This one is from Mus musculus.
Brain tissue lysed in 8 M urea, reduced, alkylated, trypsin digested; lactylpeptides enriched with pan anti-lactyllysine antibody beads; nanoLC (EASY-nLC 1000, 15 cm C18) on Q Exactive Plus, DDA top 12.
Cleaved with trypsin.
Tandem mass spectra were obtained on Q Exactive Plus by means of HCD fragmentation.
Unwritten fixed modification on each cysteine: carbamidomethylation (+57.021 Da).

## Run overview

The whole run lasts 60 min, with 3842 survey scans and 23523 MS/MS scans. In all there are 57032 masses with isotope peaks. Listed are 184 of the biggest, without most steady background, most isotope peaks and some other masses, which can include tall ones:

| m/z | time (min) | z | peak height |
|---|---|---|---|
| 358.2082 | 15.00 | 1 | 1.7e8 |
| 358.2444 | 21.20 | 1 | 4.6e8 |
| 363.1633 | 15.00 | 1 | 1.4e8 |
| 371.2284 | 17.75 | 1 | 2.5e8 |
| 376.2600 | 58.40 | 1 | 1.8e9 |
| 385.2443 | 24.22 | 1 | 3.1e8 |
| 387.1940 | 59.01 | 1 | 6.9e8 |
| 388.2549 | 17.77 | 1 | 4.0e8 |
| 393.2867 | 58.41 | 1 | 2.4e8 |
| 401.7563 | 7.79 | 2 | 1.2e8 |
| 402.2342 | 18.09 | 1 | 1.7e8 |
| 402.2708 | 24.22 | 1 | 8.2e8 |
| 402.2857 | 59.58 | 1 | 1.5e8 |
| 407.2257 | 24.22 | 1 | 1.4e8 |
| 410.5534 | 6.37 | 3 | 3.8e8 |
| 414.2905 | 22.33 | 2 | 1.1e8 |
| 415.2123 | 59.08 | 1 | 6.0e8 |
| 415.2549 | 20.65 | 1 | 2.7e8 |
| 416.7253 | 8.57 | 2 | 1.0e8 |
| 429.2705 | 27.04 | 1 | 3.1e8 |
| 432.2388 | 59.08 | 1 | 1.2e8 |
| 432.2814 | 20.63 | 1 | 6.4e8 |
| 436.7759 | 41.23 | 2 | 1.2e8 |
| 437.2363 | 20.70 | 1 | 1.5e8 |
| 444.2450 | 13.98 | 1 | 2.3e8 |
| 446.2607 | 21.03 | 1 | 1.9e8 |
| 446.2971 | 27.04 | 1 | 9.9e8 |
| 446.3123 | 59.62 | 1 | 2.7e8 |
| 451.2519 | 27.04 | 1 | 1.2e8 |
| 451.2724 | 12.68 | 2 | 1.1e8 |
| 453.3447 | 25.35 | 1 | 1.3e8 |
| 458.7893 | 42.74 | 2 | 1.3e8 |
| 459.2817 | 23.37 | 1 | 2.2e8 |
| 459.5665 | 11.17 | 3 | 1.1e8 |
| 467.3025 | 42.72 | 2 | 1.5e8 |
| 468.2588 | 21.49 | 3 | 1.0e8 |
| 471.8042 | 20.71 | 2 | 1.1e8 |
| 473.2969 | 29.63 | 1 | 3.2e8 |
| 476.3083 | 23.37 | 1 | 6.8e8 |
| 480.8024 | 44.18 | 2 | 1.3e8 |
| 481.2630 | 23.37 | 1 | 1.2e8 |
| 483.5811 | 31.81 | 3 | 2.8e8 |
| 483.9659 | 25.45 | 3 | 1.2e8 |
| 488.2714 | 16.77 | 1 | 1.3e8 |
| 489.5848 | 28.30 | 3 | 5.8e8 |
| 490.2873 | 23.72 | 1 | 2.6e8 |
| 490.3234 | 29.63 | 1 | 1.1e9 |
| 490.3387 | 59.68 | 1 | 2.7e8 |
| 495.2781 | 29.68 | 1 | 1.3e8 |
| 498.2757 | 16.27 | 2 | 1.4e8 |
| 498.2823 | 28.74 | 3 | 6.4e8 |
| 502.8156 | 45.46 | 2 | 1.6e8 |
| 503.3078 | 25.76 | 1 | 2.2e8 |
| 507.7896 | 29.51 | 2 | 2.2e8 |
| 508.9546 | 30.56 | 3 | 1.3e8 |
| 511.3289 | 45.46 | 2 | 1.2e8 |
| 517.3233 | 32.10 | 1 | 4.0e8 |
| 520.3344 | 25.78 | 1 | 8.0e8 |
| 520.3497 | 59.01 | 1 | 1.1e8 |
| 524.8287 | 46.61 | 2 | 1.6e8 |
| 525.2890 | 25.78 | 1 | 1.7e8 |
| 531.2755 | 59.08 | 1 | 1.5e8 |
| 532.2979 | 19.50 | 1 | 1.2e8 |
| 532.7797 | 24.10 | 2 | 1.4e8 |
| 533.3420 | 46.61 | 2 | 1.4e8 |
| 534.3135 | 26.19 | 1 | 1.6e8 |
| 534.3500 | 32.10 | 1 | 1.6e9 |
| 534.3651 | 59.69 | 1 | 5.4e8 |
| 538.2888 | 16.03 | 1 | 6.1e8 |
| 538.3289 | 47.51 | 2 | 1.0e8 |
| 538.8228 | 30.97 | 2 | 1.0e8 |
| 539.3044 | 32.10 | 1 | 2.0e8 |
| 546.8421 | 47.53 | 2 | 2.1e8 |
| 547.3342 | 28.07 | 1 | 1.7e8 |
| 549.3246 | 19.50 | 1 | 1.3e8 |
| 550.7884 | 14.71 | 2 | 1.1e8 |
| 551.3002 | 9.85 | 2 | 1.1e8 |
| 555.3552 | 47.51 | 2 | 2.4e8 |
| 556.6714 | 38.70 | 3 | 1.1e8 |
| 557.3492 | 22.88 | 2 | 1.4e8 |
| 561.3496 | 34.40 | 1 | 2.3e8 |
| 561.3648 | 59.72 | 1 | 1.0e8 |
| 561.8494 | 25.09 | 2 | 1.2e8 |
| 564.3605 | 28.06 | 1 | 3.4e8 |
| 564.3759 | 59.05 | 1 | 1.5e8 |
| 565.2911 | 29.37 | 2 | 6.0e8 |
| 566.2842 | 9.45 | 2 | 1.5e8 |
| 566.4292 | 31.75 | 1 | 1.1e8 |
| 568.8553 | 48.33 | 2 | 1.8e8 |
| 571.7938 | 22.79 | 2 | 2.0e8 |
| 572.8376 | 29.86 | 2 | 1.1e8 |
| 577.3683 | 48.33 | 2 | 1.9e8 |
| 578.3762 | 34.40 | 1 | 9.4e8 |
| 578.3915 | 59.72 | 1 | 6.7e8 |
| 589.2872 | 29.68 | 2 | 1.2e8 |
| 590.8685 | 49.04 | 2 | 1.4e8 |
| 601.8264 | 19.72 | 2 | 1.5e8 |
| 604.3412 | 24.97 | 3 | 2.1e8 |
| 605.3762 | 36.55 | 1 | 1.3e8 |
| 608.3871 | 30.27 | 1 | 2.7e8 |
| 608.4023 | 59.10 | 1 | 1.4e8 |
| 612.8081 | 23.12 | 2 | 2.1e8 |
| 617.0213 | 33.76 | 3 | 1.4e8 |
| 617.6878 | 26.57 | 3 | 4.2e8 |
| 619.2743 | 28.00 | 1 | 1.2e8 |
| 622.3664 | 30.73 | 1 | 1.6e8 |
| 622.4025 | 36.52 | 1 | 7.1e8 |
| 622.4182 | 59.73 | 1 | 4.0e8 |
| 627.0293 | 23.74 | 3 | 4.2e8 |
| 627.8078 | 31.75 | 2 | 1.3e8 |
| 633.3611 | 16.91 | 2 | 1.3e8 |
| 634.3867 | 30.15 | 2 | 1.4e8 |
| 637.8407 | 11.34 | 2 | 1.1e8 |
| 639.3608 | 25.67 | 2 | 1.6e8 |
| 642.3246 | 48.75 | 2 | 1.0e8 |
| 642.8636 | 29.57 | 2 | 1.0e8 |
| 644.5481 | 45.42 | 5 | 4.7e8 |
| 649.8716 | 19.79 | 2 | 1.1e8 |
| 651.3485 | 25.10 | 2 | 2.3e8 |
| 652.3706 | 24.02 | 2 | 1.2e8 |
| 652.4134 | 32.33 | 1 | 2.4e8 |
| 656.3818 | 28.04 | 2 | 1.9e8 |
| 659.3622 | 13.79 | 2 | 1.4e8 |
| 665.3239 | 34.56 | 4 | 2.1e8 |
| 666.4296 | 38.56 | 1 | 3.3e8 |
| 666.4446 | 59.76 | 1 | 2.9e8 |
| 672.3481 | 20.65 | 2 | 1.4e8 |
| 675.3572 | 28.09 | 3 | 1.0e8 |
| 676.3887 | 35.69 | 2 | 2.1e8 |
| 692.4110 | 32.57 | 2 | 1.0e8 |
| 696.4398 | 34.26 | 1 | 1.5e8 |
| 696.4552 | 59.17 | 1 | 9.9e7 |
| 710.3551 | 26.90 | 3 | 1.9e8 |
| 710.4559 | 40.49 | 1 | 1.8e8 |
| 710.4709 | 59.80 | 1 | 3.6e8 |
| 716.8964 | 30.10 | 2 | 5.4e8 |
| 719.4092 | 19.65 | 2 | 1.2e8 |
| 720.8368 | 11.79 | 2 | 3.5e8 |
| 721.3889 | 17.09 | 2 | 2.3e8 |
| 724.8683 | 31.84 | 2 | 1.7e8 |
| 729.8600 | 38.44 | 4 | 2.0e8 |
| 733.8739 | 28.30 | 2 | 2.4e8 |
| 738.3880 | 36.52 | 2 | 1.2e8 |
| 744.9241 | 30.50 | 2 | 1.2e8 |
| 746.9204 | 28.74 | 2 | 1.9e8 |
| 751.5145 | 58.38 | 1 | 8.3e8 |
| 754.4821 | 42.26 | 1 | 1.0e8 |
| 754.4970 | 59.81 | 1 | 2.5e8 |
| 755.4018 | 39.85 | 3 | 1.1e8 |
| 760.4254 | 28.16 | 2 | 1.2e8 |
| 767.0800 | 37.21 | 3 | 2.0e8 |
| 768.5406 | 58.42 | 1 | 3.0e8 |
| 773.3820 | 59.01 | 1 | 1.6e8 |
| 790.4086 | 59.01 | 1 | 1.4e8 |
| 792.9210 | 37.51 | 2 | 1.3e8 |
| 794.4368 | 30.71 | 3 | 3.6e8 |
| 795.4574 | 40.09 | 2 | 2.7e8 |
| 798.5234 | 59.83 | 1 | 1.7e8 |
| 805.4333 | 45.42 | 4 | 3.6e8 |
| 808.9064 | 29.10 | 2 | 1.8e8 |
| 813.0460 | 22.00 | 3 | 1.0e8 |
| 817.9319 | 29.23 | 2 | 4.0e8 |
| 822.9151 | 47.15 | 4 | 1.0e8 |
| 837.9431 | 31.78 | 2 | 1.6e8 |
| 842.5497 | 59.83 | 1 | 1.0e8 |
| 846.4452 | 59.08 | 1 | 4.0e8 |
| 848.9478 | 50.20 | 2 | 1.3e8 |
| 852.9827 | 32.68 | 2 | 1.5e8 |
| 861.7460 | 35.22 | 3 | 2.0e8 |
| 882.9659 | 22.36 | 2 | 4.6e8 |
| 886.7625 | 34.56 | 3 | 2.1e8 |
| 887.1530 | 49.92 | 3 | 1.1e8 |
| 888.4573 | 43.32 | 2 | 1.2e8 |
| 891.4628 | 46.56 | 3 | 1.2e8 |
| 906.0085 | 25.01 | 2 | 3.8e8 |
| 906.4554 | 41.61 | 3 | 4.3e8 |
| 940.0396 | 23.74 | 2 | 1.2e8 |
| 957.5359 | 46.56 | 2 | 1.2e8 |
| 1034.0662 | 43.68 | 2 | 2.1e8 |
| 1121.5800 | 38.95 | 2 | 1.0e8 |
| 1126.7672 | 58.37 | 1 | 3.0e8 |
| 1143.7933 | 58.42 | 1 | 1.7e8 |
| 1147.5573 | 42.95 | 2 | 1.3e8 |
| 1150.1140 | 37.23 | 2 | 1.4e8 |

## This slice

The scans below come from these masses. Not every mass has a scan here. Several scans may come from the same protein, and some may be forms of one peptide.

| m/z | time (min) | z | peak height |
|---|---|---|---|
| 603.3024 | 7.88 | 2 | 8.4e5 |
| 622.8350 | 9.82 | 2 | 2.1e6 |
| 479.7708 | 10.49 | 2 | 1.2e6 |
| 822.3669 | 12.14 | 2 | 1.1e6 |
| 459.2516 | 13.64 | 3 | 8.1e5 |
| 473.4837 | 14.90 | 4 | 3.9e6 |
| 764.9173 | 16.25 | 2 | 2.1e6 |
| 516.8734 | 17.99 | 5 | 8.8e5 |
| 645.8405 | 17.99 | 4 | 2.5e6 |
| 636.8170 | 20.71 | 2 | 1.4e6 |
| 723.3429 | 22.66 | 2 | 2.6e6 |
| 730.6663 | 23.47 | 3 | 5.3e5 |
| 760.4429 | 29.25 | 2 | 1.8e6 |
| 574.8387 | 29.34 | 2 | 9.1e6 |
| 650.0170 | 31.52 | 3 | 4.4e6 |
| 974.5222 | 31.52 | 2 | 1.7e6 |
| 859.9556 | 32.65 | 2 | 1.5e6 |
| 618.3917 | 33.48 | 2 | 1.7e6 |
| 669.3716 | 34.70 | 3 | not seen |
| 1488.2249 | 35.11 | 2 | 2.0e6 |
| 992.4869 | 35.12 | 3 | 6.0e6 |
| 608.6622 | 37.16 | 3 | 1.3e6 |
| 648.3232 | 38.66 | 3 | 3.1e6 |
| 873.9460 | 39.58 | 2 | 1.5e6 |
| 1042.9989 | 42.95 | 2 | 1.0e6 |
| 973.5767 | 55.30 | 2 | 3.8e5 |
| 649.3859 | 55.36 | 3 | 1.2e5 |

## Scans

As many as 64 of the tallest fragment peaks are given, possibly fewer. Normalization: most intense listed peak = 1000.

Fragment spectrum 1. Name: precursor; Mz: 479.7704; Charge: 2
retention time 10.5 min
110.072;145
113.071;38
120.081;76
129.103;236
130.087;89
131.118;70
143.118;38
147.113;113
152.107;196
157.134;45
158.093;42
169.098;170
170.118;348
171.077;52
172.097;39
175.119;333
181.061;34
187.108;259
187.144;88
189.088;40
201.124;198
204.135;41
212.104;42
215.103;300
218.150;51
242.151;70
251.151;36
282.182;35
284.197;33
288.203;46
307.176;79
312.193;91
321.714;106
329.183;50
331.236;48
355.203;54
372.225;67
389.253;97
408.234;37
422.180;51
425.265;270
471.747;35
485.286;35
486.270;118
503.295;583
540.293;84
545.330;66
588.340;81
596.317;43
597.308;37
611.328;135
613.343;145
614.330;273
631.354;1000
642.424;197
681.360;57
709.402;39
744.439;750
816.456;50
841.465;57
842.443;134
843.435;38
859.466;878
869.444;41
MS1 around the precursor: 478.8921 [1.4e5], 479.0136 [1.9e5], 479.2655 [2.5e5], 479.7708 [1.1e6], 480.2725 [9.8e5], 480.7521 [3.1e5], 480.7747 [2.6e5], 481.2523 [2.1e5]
Assigned peaks: y1 at 175.119, y2 at 389.253, y3 at 503.295, y4 at 631.354, y5 at 744.439, y6 at 859.466, b2 at 215.103, y1-17 at 158.093, y2-17 at 372.225, y3-18 at 485.286, y3-17 at 486.270, y4-18 at 613.343, y4-17 at 614.330, y6-17 at 842.443, a2 at 187.108, IQ internal at 242.151, NK(+86.04) internal at 329.183
Peptide: VDIQNK(+86.04)R, 90%
From: Transcriptional activator protein Pur-alpha (Pura, P42669)

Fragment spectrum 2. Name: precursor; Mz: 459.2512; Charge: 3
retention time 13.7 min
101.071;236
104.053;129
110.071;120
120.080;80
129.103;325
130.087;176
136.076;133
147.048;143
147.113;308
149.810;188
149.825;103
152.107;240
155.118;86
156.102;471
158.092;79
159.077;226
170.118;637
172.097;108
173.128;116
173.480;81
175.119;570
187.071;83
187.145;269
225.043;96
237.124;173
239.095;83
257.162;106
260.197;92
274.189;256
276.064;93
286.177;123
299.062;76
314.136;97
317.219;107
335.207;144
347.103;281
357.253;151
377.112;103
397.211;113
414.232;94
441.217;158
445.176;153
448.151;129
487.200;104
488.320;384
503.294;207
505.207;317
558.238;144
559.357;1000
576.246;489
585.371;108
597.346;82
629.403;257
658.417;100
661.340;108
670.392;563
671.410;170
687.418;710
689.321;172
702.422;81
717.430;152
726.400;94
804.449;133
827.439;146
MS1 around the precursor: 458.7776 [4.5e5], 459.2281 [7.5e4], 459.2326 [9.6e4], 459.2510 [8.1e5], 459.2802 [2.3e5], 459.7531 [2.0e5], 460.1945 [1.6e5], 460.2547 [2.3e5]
Assigned peaks: y1 at 175.119, y2 at 274.189, y3 at 488.320, y4 at 559.357, y5 at 687.418, b4 at 505.207, b5 at 576.246, y1-17 at 158.092, y2-17 at 257.162, y5-17 at 670.392, b4-18 at 487.200, b5-18 at 558.238, CDA internal at 347.103, TCD internal at 377.112, TCDA internal at 448.151, Q immonium at 101.071
Peptide: KTCDALQAK(+86.04)VR, 90%
From: NAD(P) transhydrogenase, mitochondrial (Nnt, Q61941)

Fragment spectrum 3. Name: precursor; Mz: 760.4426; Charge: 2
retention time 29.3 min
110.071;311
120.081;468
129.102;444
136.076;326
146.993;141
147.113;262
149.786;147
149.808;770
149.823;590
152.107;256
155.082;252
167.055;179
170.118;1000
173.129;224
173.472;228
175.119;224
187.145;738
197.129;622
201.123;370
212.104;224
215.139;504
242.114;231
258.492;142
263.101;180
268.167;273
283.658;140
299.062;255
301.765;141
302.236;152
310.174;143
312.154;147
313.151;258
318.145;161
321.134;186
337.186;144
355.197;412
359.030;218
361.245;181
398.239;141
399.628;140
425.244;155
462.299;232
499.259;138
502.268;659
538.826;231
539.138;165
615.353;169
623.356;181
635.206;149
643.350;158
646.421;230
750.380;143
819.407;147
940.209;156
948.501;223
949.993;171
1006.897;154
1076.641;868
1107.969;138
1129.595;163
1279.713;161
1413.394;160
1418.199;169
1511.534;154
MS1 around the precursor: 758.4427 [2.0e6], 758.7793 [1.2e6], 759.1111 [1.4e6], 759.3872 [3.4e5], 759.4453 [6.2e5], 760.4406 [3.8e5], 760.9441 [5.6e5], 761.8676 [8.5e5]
Assigned peaks: y1 at 147.113, y2 at 361.245, y3 at 462.299, y5 at 646.421, y9 at 1076.641, y9^2+ at 538.826, b2 at 215.139, y1-18 at 129.102, b2-18 at 197.129, b3-18 at 268.167, b4-18 at 355.197, a2 at 187.145, SAPG internal at 313.151, PGY internal at 318.145, PGYLA internal at 502.268, PGYLAI internal at 615.353, Y immonium at 136.076
Peptide: LTASAPGYLAITK(+86.04)K, 40%; else another sequence or form, 60%
From: Carboxypeptidase E (Cpe, Q00493), if the peptide is right

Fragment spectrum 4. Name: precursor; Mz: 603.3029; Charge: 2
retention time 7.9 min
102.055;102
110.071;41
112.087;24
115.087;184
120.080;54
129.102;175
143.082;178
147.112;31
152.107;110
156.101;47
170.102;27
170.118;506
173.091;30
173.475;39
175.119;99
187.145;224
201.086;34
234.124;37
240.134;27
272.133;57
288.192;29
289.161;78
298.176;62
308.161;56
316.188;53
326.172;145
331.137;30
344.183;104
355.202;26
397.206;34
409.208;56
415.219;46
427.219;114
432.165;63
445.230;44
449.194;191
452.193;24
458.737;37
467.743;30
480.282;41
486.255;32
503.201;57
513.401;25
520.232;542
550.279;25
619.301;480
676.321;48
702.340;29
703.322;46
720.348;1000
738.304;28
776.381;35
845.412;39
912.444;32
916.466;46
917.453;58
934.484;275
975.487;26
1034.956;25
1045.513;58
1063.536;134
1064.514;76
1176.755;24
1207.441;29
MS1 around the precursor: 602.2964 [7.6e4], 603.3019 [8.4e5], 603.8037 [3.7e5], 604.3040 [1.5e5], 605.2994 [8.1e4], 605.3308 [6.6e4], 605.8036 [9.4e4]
Assigned peaks: y1 at 175.119, y2 at 289.161, y3 at 449.194, y4 at 520.232, y5 at 619.301, y6 at 720.348, y7 at 934.484, y7^2+ at 467.743, y8 at 1063.536, b2 at 143.082, b4 at 486.255, b8 at 917.453, y2-17 at 272.133, y3-17 at 432.165, y4-17 at 503.201, y6-18 at 702.340, y6-17 at 703.322, y7-18 at 916.466, y7-18^2+ at 458.737, y8-18 at 1045.513, a2 at 115.087, AE-28 internal at 173.091, AE internal at 201.086, K(+86.04)T-28 internal at 288.192, K(+86.04)T-18 internal at 298.176, K(+86.04)T internal at 316.188, EK(+86.04)-18 internal at 326.172, EK(+86.04) internal at 344.183, AEK(+86.04)-18 internal at 397.206, AEK(+86.04) internal at 415.219, EK(+86.04)T-18 internal at 427.219, EK(+86.04)T internal at 445.230, E immonium at 102.055, R-17 immonium at 112.087
Peptide: AAEK(+86.04)TVACNR, 90%
From: Phospholipid phosphatase-related protein type 4 (Plppr4, Q7TME0)

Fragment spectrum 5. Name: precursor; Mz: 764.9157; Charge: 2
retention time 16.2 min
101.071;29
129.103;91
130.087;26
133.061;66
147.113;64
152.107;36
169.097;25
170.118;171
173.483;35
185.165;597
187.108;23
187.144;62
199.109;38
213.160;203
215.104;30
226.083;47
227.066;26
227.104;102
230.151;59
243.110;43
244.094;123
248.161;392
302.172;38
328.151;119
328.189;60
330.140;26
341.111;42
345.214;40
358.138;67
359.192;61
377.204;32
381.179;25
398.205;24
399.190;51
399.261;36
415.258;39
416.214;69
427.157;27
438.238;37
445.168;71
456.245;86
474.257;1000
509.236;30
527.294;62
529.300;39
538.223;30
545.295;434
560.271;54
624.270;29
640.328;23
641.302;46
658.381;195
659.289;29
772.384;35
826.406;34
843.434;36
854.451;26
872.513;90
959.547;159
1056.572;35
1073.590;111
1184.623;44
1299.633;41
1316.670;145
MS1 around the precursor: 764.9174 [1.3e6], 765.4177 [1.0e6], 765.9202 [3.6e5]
Assigned peaks: y1 at 147.113, y2 at 248.161, y3 at 377.204, y4 at 474.257, y5 at 545.295, y6 at 658.381, y7 at 872.513, y8 at 959.547, y9 at 1073.590, y11 at 1316.670, b2 at 213.160, b3 at 328.189, b4 at 456.245, y1-18 at 129.103, y1-17 at 130.087, y2-18 at 230.151, y3-18 at 359.192, y9-17 at 1056.572, y10-17 at 1184.623, y11-17 at 1299.633, b4-18 at 438.238, a2 at 185.165, AP internal at 169.097, VD-28 internal at 187.108, PE-28 internal at 199.109, VD internal at 215.104, PE internal at 227.104, QN internal at 243.110, DQ internal at 244.094, SK(+86.04) internal at 302.172, PET internal at 328.151, QNS internal at 330.140, DQN internal at 358.138, NSK(+86.04)-18 internal at 398.205, APET internal at 399.190, K(+86.04)LA internal at 399.261, SK(+86.04)L internal at 415.258, NSK(+86.04) internal at 416.214, DQNS internal at 445.168, NSK(+86.04)L internal at 529.300, Q immonium at 101.071
Peptide: IVDQNSK(+86.04)LAPETK, 90%
From: Carboxypeptidase E (Cpe, Q00493)

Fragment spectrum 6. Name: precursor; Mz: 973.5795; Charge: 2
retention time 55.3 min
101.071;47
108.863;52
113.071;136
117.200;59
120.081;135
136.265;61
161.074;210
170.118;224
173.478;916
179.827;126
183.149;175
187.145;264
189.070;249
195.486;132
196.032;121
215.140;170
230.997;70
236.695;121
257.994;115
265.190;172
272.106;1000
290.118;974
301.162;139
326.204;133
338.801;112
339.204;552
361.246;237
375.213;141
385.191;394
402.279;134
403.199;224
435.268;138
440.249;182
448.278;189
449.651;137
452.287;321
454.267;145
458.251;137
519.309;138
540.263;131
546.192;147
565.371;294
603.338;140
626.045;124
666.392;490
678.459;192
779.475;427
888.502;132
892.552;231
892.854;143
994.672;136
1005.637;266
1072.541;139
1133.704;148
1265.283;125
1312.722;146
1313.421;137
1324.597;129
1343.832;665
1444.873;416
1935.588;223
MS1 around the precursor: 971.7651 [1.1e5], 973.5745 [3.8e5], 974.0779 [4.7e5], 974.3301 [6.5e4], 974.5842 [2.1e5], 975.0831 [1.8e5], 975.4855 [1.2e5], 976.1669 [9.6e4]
Assigned peaks: y2 at 361.246, y3 at 448.278, y6 at 779.475, y7 at 892.552, y8 at 1005.637, y9 at 1133.704, y11 at 1343.832, y12 at 1444.873, b2 at 189.070, b3 at 290.118, b4 at 403.199, b3-18 at 272.106, b4-18 at 385.191, a2 at 161.074, TL-28 internal at 187.145, TL internal at 215.140, PLQ internal at 339.204, TPLQ internal at 440.249, PLQL internal at 452.287, PLQLL internal at 565.371, PLQLLL internal at 678.459, Q immonium at 101.071, F immonium at 120.081
Peptide: GMTLVTPLQLLLFASK(+86.04)K, 75%; else GMTLVTPLQLLLFASKK(+86.04), 15%
From: ATP-dependent RNA helicase A (Dhx9, O70133)

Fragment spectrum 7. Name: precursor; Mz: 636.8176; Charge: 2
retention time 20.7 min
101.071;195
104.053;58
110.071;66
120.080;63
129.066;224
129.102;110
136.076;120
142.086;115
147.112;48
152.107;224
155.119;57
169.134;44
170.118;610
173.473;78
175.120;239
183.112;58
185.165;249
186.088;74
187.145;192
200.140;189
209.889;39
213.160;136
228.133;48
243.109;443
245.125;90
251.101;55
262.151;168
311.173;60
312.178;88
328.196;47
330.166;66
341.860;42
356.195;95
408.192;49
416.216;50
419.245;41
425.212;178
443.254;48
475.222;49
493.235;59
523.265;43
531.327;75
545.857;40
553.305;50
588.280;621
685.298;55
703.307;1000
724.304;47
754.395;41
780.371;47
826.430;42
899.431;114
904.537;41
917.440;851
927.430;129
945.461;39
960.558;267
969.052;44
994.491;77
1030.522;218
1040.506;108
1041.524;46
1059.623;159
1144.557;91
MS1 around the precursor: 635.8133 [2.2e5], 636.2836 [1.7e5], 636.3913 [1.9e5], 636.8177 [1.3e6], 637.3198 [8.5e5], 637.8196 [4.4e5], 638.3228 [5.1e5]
Assigned peaks: y1 at 175.120, y2 at 262.151, y3 at 425.212, y4 at 588.280, y5 at 703.307, y6 at 917.440, y7 at 1030.522, y8 at 1144.557, b2 at 129.066, b3 at 243.109, b4 at 356.195, y2-17 at 245.125, y3-17 at 408.192, y5-18 at 685.298, y6-18 at 899.431, b5-17 at 553.305, a2 at 101.071, a4 at 328.196, AN internal at 186.088, NL-28 internal at 200.140, NL internal at 228.133, YS internal at 251.101, K(+86.04)D internal at 330.166, LK(+86.04)D internal at 443.254, Y immonium at 136.076
Peptide: GANLK(+86.04)DYYSR, 90%
From: ATP-dependent RNA helicase A (Dhx9, O70133)

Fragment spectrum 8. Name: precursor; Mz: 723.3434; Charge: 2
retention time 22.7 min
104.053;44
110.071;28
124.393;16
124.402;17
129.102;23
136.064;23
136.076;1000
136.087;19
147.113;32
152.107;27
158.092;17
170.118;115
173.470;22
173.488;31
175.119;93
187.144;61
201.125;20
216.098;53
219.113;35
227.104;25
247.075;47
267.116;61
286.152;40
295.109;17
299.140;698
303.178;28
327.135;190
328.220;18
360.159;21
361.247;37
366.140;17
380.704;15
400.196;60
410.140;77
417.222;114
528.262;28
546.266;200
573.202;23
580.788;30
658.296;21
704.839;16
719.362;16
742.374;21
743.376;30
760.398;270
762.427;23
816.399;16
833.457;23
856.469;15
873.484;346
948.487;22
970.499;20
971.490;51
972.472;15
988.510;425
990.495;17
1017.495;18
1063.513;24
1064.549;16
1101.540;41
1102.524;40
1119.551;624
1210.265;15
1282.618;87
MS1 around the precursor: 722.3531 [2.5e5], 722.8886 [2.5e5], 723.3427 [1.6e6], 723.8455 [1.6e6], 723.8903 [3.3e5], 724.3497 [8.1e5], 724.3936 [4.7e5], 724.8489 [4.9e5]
Assigned peaks: y1 at 175.119, y2 at 303.178, y3 at 417.222, y4 at 546.266, y5 at 760.398, y5^2+ at 380.704, y6 at 873.484, y7 at 988.510, y8 at 1119.551, y9 at 1282.618, b2 at 327.135, b4 at 573.202, y1-17 at 158.092, y2-17 at 286.152, y3-17 at 400.196, y5-17 at 743.376, y7-18 at 970.499, y7-17 at 971.490, y8-18 at 1101.540, y8-17 at 1102.524, a2 at 299.140, MD internal at 247.075, MDL internal at 360.159, YMD internal at 410.140, M immonium at 104.053, Y immonium at 136.076
Peptide: YYMDLK(+86.04)ENQR, 90%
From: Transcriptional activator protein Pur-alpha (Pura, P42669)

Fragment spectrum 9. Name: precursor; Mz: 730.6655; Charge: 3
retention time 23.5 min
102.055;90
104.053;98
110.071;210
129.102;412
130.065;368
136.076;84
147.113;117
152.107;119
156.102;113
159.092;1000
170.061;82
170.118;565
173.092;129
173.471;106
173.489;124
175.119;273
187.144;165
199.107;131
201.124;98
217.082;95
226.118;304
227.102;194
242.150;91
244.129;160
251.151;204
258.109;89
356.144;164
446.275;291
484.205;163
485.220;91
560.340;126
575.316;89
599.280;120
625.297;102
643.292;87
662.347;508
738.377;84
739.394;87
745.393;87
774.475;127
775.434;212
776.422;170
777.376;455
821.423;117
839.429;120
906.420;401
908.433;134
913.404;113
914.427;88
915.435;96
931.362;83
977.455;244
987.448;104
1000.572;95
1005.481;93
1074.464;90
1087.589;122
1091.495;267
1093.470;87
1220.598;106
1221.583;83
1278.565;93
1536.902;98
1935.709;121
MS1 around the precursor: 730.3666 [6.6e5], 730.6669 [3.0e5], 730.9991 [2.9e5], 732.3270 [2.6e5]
Assigned peaks: y1 at 175.119, y3 at 446.275, y4 at 575.316, y5 at 662.347, y6 at 777.376, y7 at 906.420, y8 at 977.455, y9 at 1091.495, b2 at 244.129, b7 at 913.404, y9-17 at 1074.464, b2-18 at 226.118, b2-17 at 227.102, PEE internal at 356.144, PEEQ internal at 484.205, E immonium at 102.055, W immonium at 159.092
Peptide: DKPEEQWWNAEDSEGK(+86.04)R, 90%
From: Adapter molecule crk (Crk, Q64010)

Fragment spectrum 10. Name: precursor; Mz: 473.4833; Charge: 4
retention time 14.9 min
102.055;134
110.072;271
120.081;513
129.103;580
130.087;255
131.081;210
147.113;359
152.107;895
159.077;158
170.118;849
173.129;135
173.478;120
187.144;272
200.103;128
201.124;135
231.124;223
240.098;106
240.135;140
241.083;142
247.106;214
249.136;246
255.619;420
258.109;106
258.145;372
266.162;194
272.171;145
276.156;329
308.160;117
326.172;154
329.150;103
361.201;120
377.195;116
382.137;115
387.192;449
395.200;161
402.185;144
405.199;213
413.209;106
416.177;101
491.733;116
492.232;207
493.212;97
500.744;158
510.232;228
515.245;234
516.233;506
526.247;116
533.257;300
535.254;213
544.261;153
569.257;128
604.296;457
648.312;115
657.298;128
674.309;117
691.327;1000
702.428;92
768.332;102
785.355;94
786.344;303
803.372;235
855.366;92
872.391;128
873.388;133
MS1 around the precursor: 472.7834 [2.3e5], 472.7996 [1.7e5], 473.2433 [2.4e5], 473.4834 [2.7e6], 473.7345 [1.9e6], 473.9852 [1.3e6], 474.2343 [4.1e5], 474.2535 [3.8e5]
Assigned peaks: y1 at 147.113, y2 at 276.156, y9^2+ at 500.744, y10^2+ at 544.261, b2 at 258.145, y1-18 at 129.103, y1-17 at 130.087, y9-18^2+ at 491.733, y9-17^2+ at 492.232, y10-18^2+ at 535.254, b2-18 at 240.135, a1 at 173.129, E immonium at 102.055
Peptide: K(+72.02)GVTTGTSSAPQPSM(+15.99)PEK, 40%; else another sequence or form, 60%
From: Myosin XVIIIb (Myo18b, E9PV66), if the peptide is right

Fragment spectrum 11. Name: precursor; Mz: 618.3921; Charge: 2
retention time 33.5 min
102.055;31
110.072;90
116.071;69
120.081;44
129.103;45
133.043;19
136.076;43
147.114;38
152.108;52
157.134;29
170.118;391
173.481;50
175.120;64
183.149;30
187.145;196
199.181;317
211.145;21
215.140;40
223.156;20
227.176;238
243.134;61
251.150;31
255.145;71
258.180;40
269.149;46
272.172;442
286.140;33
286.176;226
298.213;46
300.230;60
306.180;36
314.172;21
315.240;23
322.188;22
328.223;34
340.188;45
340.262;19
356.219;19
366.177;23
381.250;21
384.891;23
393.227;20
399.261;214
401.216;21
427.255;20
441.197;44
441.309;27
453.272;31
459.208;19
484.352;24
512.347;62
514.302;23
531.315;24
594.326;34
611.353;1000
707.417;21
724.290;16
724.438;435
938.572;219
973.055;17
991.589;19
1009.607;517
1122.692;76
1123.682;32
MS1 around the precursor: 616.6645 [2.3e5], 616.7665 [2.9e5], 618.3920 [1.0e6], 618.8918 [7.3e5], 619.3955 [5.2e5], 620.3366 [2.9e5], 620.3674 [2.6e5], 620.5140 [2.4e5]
Assigned peaks: y1 at 175.120, y2 at 272.172, y3 at 401.216, y4 at 514.302, y5 at 611.353, y5^2+ at 306.180, y6 at 724.438, y7 at 938.572, y8 at 1009.607, y9 at 1122.692, b2 at 227.176, b3 at 298.213, b4 at 512.347, y2-17 at 255.145, y5-17 at 594.326, y6-17 at 707.417, y8-18 at 991.589, a2 at 199.181, a4 at 484.352, LP-28 internal at 183.149, LP internal at 211.145, IE-28 internal at 215.140, IE internal at 243.134, AK(+86.04)-28 internal at 258.180, AK(+86.04) internal at 286.176, K(+86.04)L-28 internal at 300.230, K(+86.04)L internal at 328.223, PIE internal at 340.188, LAK(+86.04) internal at 399.261, LPIE internal at 453.272, E immonium at 102.055
Peptide: ILAK(+86.04)LPIEPR, 90%
From: ATP-dependent RNA helicase A (Dhx9, O70133)

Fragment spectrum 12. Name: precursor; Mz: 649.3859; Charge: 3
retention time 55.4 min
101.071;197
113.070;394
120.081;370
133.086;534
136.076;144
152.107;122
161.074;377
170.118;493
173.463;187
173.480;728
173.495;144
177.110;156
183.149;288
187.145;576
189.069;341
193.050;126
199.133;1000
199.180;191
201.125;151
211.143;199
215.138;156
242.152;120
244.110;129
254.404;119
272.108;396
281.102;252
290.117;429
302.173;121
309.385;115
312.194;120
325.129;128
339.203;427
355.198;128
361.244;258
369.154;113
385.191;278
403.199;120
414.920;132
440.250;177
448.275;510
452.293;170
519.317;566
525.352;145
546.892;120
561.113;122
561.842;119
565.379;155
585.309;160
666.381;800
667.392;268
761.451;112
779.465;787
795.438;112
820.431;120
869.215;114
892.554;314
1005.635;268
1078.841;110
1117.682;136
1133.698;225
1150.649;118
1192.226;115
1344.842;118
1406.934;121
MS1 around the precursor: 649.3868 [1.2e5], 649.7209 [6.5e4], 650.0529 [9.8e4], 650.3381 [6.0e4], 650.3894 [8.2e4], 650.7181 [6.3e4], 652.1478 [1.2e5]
Assigned peaks: y2 at 361.244, y3 at 448.275, y4 at 519.317, y5 at 666.381, y6 at 779.465, y7 at 892.554, y8 at 1005.635, y9 at 1133.698, b2 at 189.069, b3 at 290.117, b4 at 403.199, y6-18 at 761.451, b3-18 at 272.108, b4-18 at 385.191, b6-18 at 585.309, b8-18 at 795.438, b11-17 at 1150.649, a2 at 161.074, PL-28 internal at 183.149, TL-28 internal at 187.145, VT internal at 201.125, PL internal at 211.143, TL internal at 215.138, LQ internal at 242.152, SK(+86.04) internal at 302.173, TPL internal at 312.194, PLQ internal at 339.203, TPLQ internal at 440.250, Q immonium at 101.071, F immonium at 120.081
Peptide: GMTLVTPLQLLLFASK(+86.04)K, 85%; else another sequence or form, 15%
From: ATP-dependent RNA helicase A (Dhx9, O70133)

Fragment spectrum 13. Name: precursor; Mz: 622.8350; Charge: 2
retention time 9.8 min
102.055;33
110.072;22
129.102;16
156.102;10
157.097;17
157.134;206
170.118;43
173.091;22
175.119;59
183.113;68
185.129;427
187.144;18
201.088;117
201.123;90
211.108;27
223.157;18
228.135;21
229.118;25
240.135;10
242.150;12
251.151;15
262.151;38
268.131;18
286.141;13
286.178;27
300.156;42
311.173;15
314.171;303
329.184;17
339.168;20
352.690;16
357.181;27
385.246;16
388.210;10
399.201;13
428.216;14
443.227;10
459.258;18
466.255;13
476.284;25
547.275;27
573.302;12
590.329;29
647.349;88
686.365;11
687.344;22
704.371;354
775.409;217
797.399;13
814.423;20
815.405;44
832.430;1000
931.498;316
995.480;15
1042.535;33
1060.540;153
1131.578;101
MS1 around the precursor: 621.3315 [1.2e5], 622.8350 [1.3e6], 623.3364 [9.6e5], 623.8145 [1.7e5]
Assigned peaks: y1 at 175.119, y2 at 262.151, y3 at 476.284, y4 at 590.329, y5 at 647.349, y6 at 704.371, y6^2+ at 352.690, y7 at 775.409, y7^2+ at 388.210, y8 at 832.430, y9 at 931.498, y9^2+ at 466.255, y10 at 1060.540, y11 at 1131.578, b2 at 185.129, b3 at 314.171, y3-17 at 459.258, y4-17 at 573.302, y6-18 at 686.365, y6-17 at 687.344, y8-18 at 814.423, y8-17 at 815.405, y10-18 at 1042.535, a2 at 157.134, a3 at 286.178, VG-28 internal at 129.102, VG internal at 157.097, AE-28 internal at 173.091, AE internal at 201.088, EV-28 internal at 201.123, EV-18 internal at 211.108, VGA internal at 228.135, EV internal at 229.118, EVG-18 internal at 268.131, EVG internal at 286.141, AEV internal at 300.156, NK(+86.04) internal at 329.184, GGNK(+86.04) internal at 443.227, E immonium at 102.055
Peptide: IAEVGAGGNK(+86.04)SR, 90%
From: Transcriptional activator protein Pur-alpha (Pura, P42669)

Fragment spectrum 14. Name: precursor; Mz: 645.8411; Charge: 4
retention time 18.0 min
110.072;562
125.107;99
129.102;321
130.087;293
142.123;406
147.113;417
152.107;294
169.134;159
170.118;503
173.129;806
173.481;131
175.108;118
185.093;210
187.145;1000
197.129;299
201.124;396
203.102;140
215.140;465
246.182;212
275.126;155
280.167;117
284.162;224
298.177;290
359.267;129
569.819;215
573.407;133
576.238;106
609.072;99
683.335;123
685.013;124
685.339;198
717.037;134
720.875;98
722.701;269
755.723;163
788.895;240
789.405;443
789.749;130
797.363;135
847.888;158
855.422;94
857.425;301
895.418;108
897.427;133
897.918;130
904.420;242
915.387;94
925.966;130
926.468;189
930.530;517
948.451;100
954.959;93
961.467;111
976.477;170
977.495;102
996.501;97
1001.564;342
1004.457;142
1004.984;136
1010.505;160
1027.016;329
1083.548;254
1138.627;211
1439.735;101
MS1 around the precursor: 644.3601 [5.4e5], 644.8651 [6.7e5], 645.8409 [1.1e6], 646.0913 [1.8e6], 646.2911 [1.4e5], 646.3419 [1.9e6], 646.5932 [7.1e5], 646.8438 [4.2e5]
Assigned peaks: y1 at 147.113, y2 at 246.182, y3 at 359.267, y4 at 573.407, y8 at 930.530, y9 at 1001.564, y10 at 1138.627, y10^2+ at 569.819, y12 at 1439.735, y13^2+ at 788.895, y14^2+ at 857.425, y15^2+ at 925.966, y16^2+ at 976.477, y17^2+ at 1027.016, y17^3+ at 685.013, y18^2+ at 1083.548, y18^3+ at 722.701, y19^3+ at 755.723, y20^3+ at 789.405, b2 at 215.140, y1-18 at 129.102, y1-17 at 130.087, b2-18 at 197.129, b3-18 at 298.177, a2 at 187.145, TV-28 internal at 173.129, TT-28 internal at 175.108, TT-18 internal at 185.093, TV internal at 201.124, TT internal at 203.102, HH internal at 275.126, H immonium at 110.072, y15^2+ 13C at 926.468
Peptide: LTTVLTTHHHWDHAGGNEK(+86.04)LVK, 90%
From: Hydroxyacylglutathione hydrolase, mitochondrial (Hagh, Q99KB8)

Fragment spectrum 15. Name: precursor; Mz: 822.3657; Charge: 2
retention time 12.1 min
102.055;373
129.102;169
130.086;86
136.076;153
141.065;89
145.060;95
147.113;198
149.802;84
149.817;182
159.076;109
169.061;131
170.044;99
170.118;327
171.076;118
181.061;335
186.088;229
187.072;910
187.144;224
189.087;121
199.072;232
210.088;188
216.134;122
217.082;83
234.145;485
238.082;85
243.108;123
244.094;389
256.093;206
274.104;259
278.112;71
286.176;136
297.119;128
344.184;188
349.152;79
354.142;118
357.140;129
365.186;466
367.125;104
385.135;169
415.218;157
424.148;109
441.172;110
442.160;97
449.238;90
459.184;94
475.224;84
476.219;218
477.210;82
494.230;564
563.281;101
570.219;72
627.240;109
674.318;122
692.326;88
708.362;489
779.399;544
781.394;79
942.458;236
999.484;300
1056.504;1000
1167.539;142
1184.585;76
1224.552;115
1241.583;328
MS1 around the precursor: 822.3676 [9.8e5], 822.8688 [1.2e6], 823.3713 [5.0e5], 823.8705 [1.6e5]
Assigned peaks: y1 at 147.113, y2 at 234.145, y3 at 365.186, y4 at 494.230, y5 at 708.362, y6 at 779.399, y7 at 942.458, y8 at 999.484, y9 at 1056.504, y11 at 1241.583, b2 at 217.082, b3 at 274.104, y1-18 at 129.102, y1-17 at 130.086, y2-18 at 216.134, y4-18 at 476.219, y10-17 at 1167.539, y11-17 at 1224.552, b2-18 at 199.072, b3-18 at 256.093, b4-18 at 385.135, b5-18 at 442.160, b6-18 at 570.219, b7-18 at 627.240, a1 at 102.055, a2 at 189.087, SG internal at 145.060, GE-28 internal at 159.076, GE-18 internal at 169.061, GQ internal at 186.088, GE internal at 187.072, GQG internal at 243.108, GEG internal at 244.094, GGY internal at 278.112, AK(+86.04) internal at 286.176, K(+86.04)E internal at 344.184, GGYA internal at 349.152, AK(+86.04)E internal at 415.218, YAK(+86.04) internal at 449.238, K(+86.04)EM internal at 475.224, Y immonium at 136.076
Peptide: ESGEGQGGYAK(+86.04)EMSK, 90%
From: NAD(P) transhydrogenase, mitochondrial (Nnt, Q61941)

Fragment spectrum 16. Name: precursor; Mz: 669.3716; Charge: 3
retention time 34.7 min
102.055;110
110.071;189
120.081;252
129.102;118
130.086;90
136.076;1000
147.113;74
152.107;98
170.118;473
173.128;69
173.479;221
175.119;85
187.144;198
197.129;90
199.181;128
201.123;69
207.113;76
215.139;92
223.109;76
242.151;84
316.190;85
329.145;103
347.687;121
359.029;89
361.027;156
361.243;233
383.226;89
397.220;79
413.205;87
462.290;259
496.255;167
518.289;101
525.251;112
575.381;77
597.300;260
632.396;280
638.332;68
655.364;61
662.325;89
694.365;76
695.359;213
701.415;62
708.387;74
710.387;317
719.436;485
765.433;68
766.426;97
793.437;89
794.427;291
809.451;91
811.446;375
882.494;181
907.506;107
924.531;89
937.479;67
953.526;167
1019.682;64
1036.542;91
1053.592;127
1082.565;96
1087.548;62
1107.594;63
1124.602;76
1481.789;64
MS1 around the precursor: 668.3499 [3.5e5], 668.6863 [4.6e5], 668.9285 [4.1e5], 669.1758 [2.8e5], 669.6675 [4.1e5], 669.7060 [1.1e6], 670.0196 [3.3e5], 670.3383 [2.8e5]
Assigned peaks: y1 at 147.113, y2 at 361.243, y3 at 462.290, y4 at 575.381, y5 at 632.396, y6 at 719.436, y7 at 882.494, y8 at 953.526, y9 at 1082.565, b2 at 242.151, b5 at 655.364, b7 at 811.446, b8 at 924.531, b9 at 1053.592, b10 at 1124.602, y1-18 at 129.102, y1-17 at 130.086, y6-18 at 701.415, b4-17 at 525.251, b5-17 at 638.332, b6-18 at 694.365, b6-17 at 695.359, b6-18^2+ at 347.687, b7-18 at 793.437, b7-17 at 794.427, b7-18^2+ at 397.220, b8-17 at 907.506, b9-17 at 1036.542, b9-18^2+ at 518.289, b10-17 at 1107.594, LT-28 internal at 187.144, LT-18 internal at 197.129, LT internal at 215.139, E immonium at 102.055, H immonium at 110.071, Y immonium at 136.076
Peptide: QLYHLGVIEAYSGLTK(+86.04)K, 90%
From: ATP-dependent RNA helicase A (Dhx9, O70133)

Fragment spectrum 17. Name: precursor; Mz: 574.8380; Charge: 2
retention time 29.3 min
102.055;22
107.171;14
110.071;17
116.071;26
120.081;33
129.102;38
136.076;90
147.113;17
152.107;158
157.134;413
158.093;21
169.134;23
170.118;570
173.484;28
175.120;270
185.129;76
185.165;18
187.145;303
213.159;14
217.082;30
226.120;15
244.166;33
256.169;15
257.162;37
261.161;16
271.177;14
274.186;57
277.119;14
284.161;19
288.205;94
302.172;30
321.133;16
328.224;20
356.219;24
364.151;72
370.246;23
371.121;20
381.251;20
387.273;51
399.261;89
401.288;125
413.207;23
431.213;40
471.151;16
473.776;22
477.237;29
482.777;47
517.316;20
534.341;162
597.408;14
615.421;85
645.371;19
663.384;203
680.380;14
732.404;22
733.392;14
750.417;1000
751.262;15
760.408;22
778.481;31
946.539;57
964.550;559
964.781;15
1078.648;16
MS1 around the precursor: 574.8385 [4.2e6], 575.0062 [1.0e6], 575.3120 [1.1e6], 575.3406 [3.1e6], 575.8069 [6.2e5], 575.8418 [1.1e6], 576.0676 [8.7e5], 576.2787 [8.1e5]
Assigned peaks: y1 at 175.120, y2 at 274.186, y3 at 387.273, y4 at 534.341, y5 at 663.384, y6 at 750.417, y7 at 964.550, y7^2+ at 482.777, b2 at 185.129, b3 at 399.261, y1-17 at 158.093, y2-17 at 257.162, y3-17 at 370.246, y4-17 at 517.316, y5-18 at 645.371, y6-18 at 732.404, y6-17 at 733.392, y7-18 at 946.539, y7-18^2+ at 473.776, b3-18 at 381.251, a2 at 157.134, LV-28 internal at 185.165, LV internal at 213.159, SE internal at 217.082, FL internal at 261.161, EF internal at 277.119, K(+86.04)S-18 internal at 284.161, K(+86.04)S internal at 302.172, LK(+86.04) internal at 328.224, SEF internal at 364.151, K(+86.04)SE-18 internal at 413.207, K(+86.04)SE internal at 431.213, SEFL internal at 477.237, E immonium at 102.055, F immonium at 120.081
Peptide: ALK(+86.04)SEFLVR, 90%
From: Transcriptional activator protein Pur-alpha (Pura, P42669) (or a close relative)

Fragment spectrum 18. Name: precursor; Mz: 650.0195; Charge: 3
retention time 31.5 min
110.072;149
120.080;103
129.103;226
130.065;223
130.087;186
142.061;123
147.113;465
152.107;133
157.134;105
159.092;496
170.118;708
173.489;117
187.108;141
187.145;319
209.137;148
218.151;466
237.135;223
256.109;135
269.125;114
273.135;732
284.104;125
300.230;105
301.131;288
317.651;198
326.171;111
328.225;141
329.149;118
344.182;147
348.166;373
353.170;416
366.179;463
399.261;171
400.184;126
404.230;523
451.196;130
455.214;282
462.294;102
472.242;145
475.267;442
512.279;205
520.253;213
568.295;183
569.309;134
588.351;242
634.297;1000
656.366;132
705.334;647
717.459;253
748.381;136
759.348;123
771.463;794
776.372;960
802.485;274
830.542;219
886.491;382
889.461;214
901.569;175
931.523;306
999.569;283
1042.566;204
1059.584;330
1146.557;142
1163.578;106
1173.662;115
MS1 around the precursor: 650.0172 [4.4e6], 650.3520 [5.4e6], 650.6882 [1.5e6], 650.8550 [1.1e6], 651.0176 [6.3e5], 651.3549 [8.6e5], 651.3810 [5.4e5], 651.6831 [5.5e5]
Assigned peaks: y1 at 147.113, y2 at 218.151, y3 at 404.230, y4 at 475.267, y5 at 588.351, y6 at 802.485, y7 at 931.523, y8 at 1059.584, b2 at 237.135, b3 at 366.179, b5 at 520.253, b6 at 634.297, b6^2+ at 317.651, b7 at 705.334, b7^2+ at 353.170, b8 at 776.372, b9 at 889.461, b11 at 1146.557, y1-18 at 129.103, y1-17 at 130.087, y8-17 at 1042.566, b3-18 at 348.166, b8-17 at 759.348, a2 at 209.137, a8 at 748.381, PGN internal at 269.125, K(+86.04)L-28 internal at 300.230, VEP internal at 326.171, K(+86.04)L internal at 328.225, EK(+86.04) internal at 344.182, K(+86.04)LA internal at 399.261, QEK(+86.04) internal at 472.242, H immonium at 110.072, W immonium at 159.092
Peptide: HVEPGNAAIQEK(+86.04)LAWAK, 90%
From: Hydroxyacylglutathione hydrolase, mitochondrial (Hagh, Q99KB8)

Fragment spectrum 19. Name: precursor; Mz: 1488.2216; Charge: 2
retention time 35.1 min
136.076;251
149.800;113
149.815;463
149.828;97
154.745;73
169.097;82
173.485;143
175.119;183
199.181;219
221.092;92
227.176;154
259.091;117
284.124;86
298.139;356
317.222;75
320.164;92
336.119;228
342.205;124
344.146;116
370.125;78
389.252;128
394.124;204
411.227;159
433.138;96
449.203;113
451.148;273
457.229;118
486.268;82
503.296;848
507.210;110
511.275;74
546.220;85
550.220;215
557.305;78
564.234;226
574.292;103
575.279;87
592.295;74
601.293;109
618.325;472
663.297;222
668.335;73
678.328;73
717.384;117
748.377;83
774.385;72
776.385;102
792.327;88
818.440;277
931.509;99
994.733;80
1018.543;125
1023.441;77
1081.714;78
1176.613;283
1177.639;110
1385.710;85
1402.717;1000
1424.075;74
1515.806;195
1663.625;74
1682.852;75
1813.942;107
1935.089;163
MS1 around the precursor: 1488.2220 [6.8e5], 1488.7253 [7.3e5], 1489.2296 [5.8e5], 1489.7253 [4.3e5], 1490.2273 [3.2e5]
Assigned peaks: y1 at 175.119, y2 at 389.252, y3 at 503.296, y4 at 618.325, y5 at 717.384, y6 at 818.440, y7 at 931.509, y8 at 1018.543, y10 at 1176.613, y12 at 1402.717, y13 at 1515.806, b2 at 227.176, b3 at 342.205, b4 at 457.229, b7 at 776.385, y3-17 at 486.268, y4-17 at 601.293, y12-17 at 1385.710, a2 at 199.181, PA internal at 169.097, YG internal at 221.092, EE internal at 259.091, PEG internal at 284.124, EPA internal at 298.139, YGV internal at 320.164, DYG internal at 336.119, IDD internal at 344.146, DDY internal at 394.124, PAEL internal at 411.227, YGVE internal at 449.203, DDYG internal at 451.148, IDDY internal at 507.210, Y immonium at 136.076
Peptide: LIDDYGVEEEPAELPEGTSLTVDNK(+86.04)R, 90%
From: Transcriptional activator protein Pur-alpha (Pura, P42669)

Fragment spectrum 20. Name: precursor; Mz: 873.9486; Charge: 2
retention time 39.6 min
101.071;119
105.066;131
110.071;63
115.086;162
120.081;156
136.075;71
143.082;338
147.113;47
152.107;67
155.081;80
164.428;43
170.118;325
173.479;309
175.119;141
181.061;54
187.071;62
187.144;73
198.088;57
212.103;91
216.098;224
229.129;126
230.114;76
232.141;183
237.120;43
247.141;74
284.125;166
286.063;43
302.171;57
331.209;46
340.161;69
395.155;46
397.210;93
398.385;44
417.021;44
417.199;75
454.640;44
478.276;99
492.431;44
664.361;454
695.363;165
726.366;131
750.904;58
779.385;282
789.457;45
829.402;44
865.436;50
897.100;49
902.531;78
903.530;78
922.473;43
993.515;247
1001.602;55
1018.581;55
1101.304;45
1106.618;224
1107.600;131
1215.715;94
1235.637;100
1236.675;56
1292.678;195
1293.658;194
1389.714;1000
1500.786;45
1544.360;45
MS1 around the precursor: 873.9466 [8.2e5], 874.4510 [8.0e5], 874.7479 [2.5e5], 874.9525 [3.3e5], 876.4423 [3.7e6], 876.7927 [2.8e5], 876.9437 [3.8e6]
Assigned peaks: y1 at 175.119, y2 at 232.141, y3 at 331.209, y4 at 478.276, y5 at 664.361, y6 at 779.385, y7 at 993.515, y8 at 1106.618, y9 at 1235.637, y10 at 1292.678, y11 at 1389.714, y11^2+ at 695.363, b2 at 143.082, b3 at 230.114, b3-18 at 212.103, b4-18 at 340.161, a2 at 115.086, precursor-17^2+ at 865.436, PG internal at 155.081, GE internal at 187.071, SQ-18 internal at 198.088, SQ internal at 216.098, PGE internal at 284.125, PGEL internal at 397.210, PGELK(+86.04)D internal at 726.366, Q immonium at 101.071, F immonium at 120.081
Peptide: AASQPGELK(+86.04)DWFVGR, 90%
From: Carboxypeptidase E (Cpe, Q00493)

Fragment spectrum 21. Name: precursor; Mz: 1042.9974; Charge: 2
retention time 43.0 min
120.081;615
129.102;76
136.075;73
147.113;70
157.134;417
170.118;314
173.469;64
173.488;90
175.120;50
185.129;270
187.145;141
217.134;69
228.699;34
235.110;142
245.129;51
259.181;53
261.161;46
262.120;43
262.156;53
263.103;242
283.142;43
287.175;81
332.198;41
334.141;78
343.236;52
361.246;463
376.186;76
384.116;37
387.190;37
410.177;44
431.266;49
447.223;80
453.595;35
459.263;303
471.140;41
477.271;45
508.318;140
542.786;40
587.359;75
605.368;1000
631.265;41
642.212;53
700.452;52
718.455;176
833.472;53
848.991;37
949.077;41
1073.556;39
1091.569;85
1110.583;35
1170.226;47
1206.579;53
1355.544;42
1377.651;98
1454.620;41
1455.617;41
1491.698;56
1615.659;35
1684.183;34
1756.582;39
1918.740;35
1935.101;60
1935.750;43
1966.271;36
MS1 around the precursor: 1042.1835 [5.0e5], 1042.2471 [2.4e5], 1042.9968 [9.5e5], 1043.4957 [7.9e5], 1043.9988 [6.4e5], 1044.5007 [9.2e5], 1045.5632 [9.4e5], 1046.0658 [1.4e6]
Assigned peaks: y1 at 147.113, y2 at 361.246, y3 at 508.318, y4 at 605.368, y5 at 718.455, y6 at 833.472, y8 at 1091.569, y9 at 1206.579, y11 at 1377.651, y12 at 1491.698, b2 at 185.129, b3 at 332.198, b4 at 447.223, y1-18 at 129.102, y2-18 at 343.236, y4-18 at 587.359, y8-18 at 1073.556, a2 at 157.134, PF-28 internal at 217.134, FD-28 internal at 235.110, PF internal at 245.129, LF internal at 261.161, FN internal at 262.120, FD internal at 263.103, LFD internal at 376.186, PFK(+86.04) internal at 459.263, F immonium at 120.081
Peptide: ALFDFNGNDEEDLPFK(+86.04)K, 90%
From: Adapter molecule crk (Crk, Q64010)

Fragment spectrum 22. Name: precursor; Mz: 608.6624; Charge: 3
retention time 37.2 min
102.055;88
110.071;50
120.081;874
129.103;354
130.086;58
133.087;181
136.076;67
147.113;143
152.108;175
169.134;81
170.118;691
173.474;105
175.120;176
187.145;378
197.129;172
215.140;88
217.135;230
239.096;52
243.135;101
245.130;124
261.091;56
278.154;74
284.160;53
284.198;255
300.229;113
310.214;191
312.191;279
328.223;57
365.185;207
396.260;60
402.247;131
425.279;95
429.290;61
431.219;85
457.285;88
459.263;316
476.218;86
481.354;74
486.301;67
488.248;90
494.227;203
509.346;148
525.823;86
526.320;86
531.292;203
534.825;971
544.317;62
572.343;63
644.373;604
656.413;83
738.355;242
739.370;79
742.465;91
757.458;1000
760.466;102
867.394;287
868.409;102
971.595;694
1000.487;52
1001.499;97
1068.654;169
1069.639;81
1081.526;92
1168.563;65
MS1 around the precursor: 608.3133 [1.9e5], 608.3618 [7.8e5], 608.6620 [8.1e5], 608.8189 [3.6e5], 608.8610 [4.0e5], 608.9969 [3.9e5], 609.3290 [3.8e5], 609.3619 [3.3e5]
Assigned peaks: y1 at 147.113, y2 at 278.154, y3 at 365.185, y4 at 494.227, y6 at 738.355, y7 at 867.394, y8 at 1081.526, y9 at 1168.563, b4 at 396.260, b5 at 509.346, b6 at 656.413, y1-18 at 129.103, y1-17 at 130.086, y4-18 at 476.218, PVL internal at 310.214, PVLFS internal at 544.317, E immonium at 102.055, F immonium at 120.081
Peptide: KAPVLFSK(+86.04)EMIESMK, 90%
From: NAD(P) transhydrogenase, mitochondrial (Nnt, Q61941)

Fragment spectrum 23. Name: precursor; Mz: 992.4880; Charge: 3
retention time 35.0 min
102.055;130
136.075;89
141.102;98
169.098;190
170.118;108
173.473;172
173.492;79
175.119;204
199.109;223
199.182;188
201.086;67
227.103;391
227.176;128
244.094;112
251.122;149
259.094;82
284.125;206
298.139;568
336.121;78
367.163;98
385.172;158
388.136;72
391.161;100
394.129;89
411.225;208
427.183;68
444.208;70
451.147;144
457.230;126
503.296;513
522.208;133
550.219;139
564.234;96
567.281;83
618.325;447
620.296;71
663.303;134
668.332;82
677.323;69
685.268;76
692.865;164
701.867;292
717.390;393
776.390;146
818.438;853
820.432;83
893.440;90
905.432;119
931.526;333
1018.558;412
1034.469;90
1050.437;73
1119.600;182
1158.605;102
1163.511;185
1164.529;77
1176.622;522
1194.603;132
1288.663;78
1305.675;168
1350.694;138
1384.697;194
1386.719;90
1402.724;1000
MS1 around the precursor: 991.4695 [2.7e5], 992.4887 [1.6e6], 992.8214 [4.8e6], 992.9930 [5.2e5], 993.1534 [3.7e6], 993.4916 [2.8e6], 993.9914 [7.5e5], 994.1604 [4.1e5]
The same neutral mass as scan 19, in a different charge state and at about the same time. Recurring here: scan 19's y3, y4, y5, y6, y7, y8, y10 and y12.
Assigned peaks: y1 at 175.119, y3 at 503.296, y4 at 618.325, y5 at 717.390, y6 at 818.438, y7 at 931.526, y8 at 1018.558, y9 at 1119.600, y10 at 1176.622, y11 at 1305.675, y12 at 1402.724, y12^2+ at 701.867, b2 at 227.176, b4 at 457.230, b5 at 620.296, b6 at 677.323, b7 at 776.390, b8 at 905.432, b9 at 1034.469, b10 at 1163.511, y10-18 at 1158.605, y11-17 at 1288.663, y12-18 at 1384.697, y12-18^2+ at 692.865, a2 at 199.182, PA-28 internal at 141.102, PA internal at 169.098, EP-28 internal at 199.109, AE internal at 201.086, EP internal at 227.103, EE internal at 259.094, PEG internal at 284.125, EPA internal at 298.139, DYG internal at 336.121, PEGT internal at 385.172, EEE internal at 388.136, DDY internal at 394.129, PAEL internal at 411.225, EEPA internal at 427.183, DNK(+86.04) internal at 444.208, DDYG internal at 451.147, E immonium at 102.055, Y immonium at 136.075
Peptide: LIDDYGVEEEPAELPEGTSLTVDNK(+86.04)R, 90%
From: Transcriptional activator protein Pur-alpha (Pura, P42669)

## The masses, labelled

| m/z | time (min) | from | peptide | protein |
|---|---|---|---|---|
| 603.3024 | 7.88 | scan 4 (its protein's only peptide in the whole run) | AAEK(+86.04)TVACNR | Plppr4 (rests on one peptide) |
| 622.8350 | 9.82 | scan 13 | IAEVGAGGNK(+86.04)SR | Pura |
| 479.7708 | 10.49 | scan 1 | VDIQNK(+86.04)R | Pura |
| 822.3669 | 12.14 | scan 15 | ESGEGQGGYAK(+86.04)EMSK | Nnt |
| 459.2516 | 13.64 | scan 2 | KTCDALQAK(+86.04)VR | Nnt |
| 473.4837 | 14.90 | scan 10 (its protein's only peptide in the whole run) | K(+72.02)GVTTGTSSAPQPSM(+15.99)PEK (only a guess) | Myo18b, if the peptide is right (rests on one peptide) |
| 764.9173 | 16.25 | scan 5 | IVDQNSK(+86.04)LAPETK | Cpe |
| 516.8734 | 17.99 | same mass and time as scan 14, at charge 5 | LTTVLTTHHHWDHAGGNEK(+86.04)LVK | Hagh |
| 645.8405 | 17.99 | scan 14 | LTTVLTTHHHWDHAGGNEK(+86.04)LVK | Hagh |
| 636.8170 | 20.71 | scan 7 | GANLK(+86.04)DYYSR | Dhx9 |
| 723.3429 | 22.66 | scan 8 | YYMDLK(+86.04)ENQR | Pura |
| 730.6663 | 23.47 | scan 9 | DKPEEQWWNAEDSEGK(+86.04)R | Crk |
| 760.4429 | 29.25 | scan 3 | LTASAPGYLAITK(+86.04)K (only a guess) | Cpe, if the peptide is right |
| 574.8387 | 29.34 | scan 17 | ALK(+86.04)SEFLVR | Pura (or a close relative) |
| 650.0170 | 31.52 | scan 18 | HVEPGNAAIQEK(+86.04)LAWAK | Hagh |
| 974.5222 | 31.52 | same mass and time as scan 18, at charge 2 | HVEPGNAAIQEK(+86.04)LAWAK | Hagh |
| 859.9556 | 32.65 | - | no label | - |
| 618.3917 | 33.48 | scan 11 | ILAK(+86.04)LPIEPR | Dhx9 |
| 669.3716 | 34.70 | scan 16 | QLYHLGVIEAYSGLTK(+86.04)K | Dhx9 |
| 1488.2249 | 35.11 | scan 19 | LIDDYGVEEEPAELPEGTSLTVDNK(+86.04)R | Pura |
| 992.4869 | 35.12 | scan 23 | LIDDYGVEEEPAELPEGTSLTVDNK(+86.04)R | Pura |
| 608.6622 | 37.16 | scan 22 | KAPVLFSK(+86.04)EMIESMK | Nnt |
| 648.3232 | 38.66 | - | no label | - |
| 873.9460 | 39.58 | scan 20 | AASQPGELK(+86.04)DWFVGR | Cpe |
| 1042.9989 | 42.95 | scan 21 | ALFDFNGNDEEDLPFK(+86.04)K | Crk |
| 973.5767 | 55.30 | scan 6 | GMTLVTPLQLLLFASK(+86.04)K (site uncertain) | Dhx9 |
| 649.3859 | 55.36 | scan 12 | GMTLVTPLQLLLFASK(+86.04)K | Dhx9 |

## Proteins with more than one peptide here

- Scans 1, 8, 13, 17, 19 and 23: 5 peptides of Transcriptional activator protein Pur-alpha (Pura, P42669). These scans cover residues 65-71, 87-98, 141-149, 154-163 and 204-229 of its 321 residues. 1 of the peptides could also come from a close relative.
- Scans 2, 15 and 22: 3 peptides of NAD(P) transhydrogenase, mitochondrial (Nnt, Q61941). These scans cover residues 280-294, 324-338 and 1071-1081 of its 1086 residues.
- Scans 5 and 20: 2 peptides of Carboxypeptidase E (Cpe, Q00493). These scans cover residues 165-179 and 218-230 of its 476 residues. Scan 3 may belong here too.
- Scans 6, 7, 11, 12 and 16: 4 peptides of ATP-dependent RNA helicase A (Dhx9, O70133). These scans cover residues 144-153, 251-267, 856-865 and 1060-1076 of its 1380 residues.
- Scans 9 and 21: 2 peptides of Adapter molecule crk (Crk, Q64010). These scans cover residues 139-155 and 163-179 of its 304 residues.
- Scans 14 and 18: 2 peptides of Hydroxyacylglutathione hydrolase, mitochondrial (Hagh, Q99KB8). These scans cover residues 96-117 and 234-250 of its 309 residues.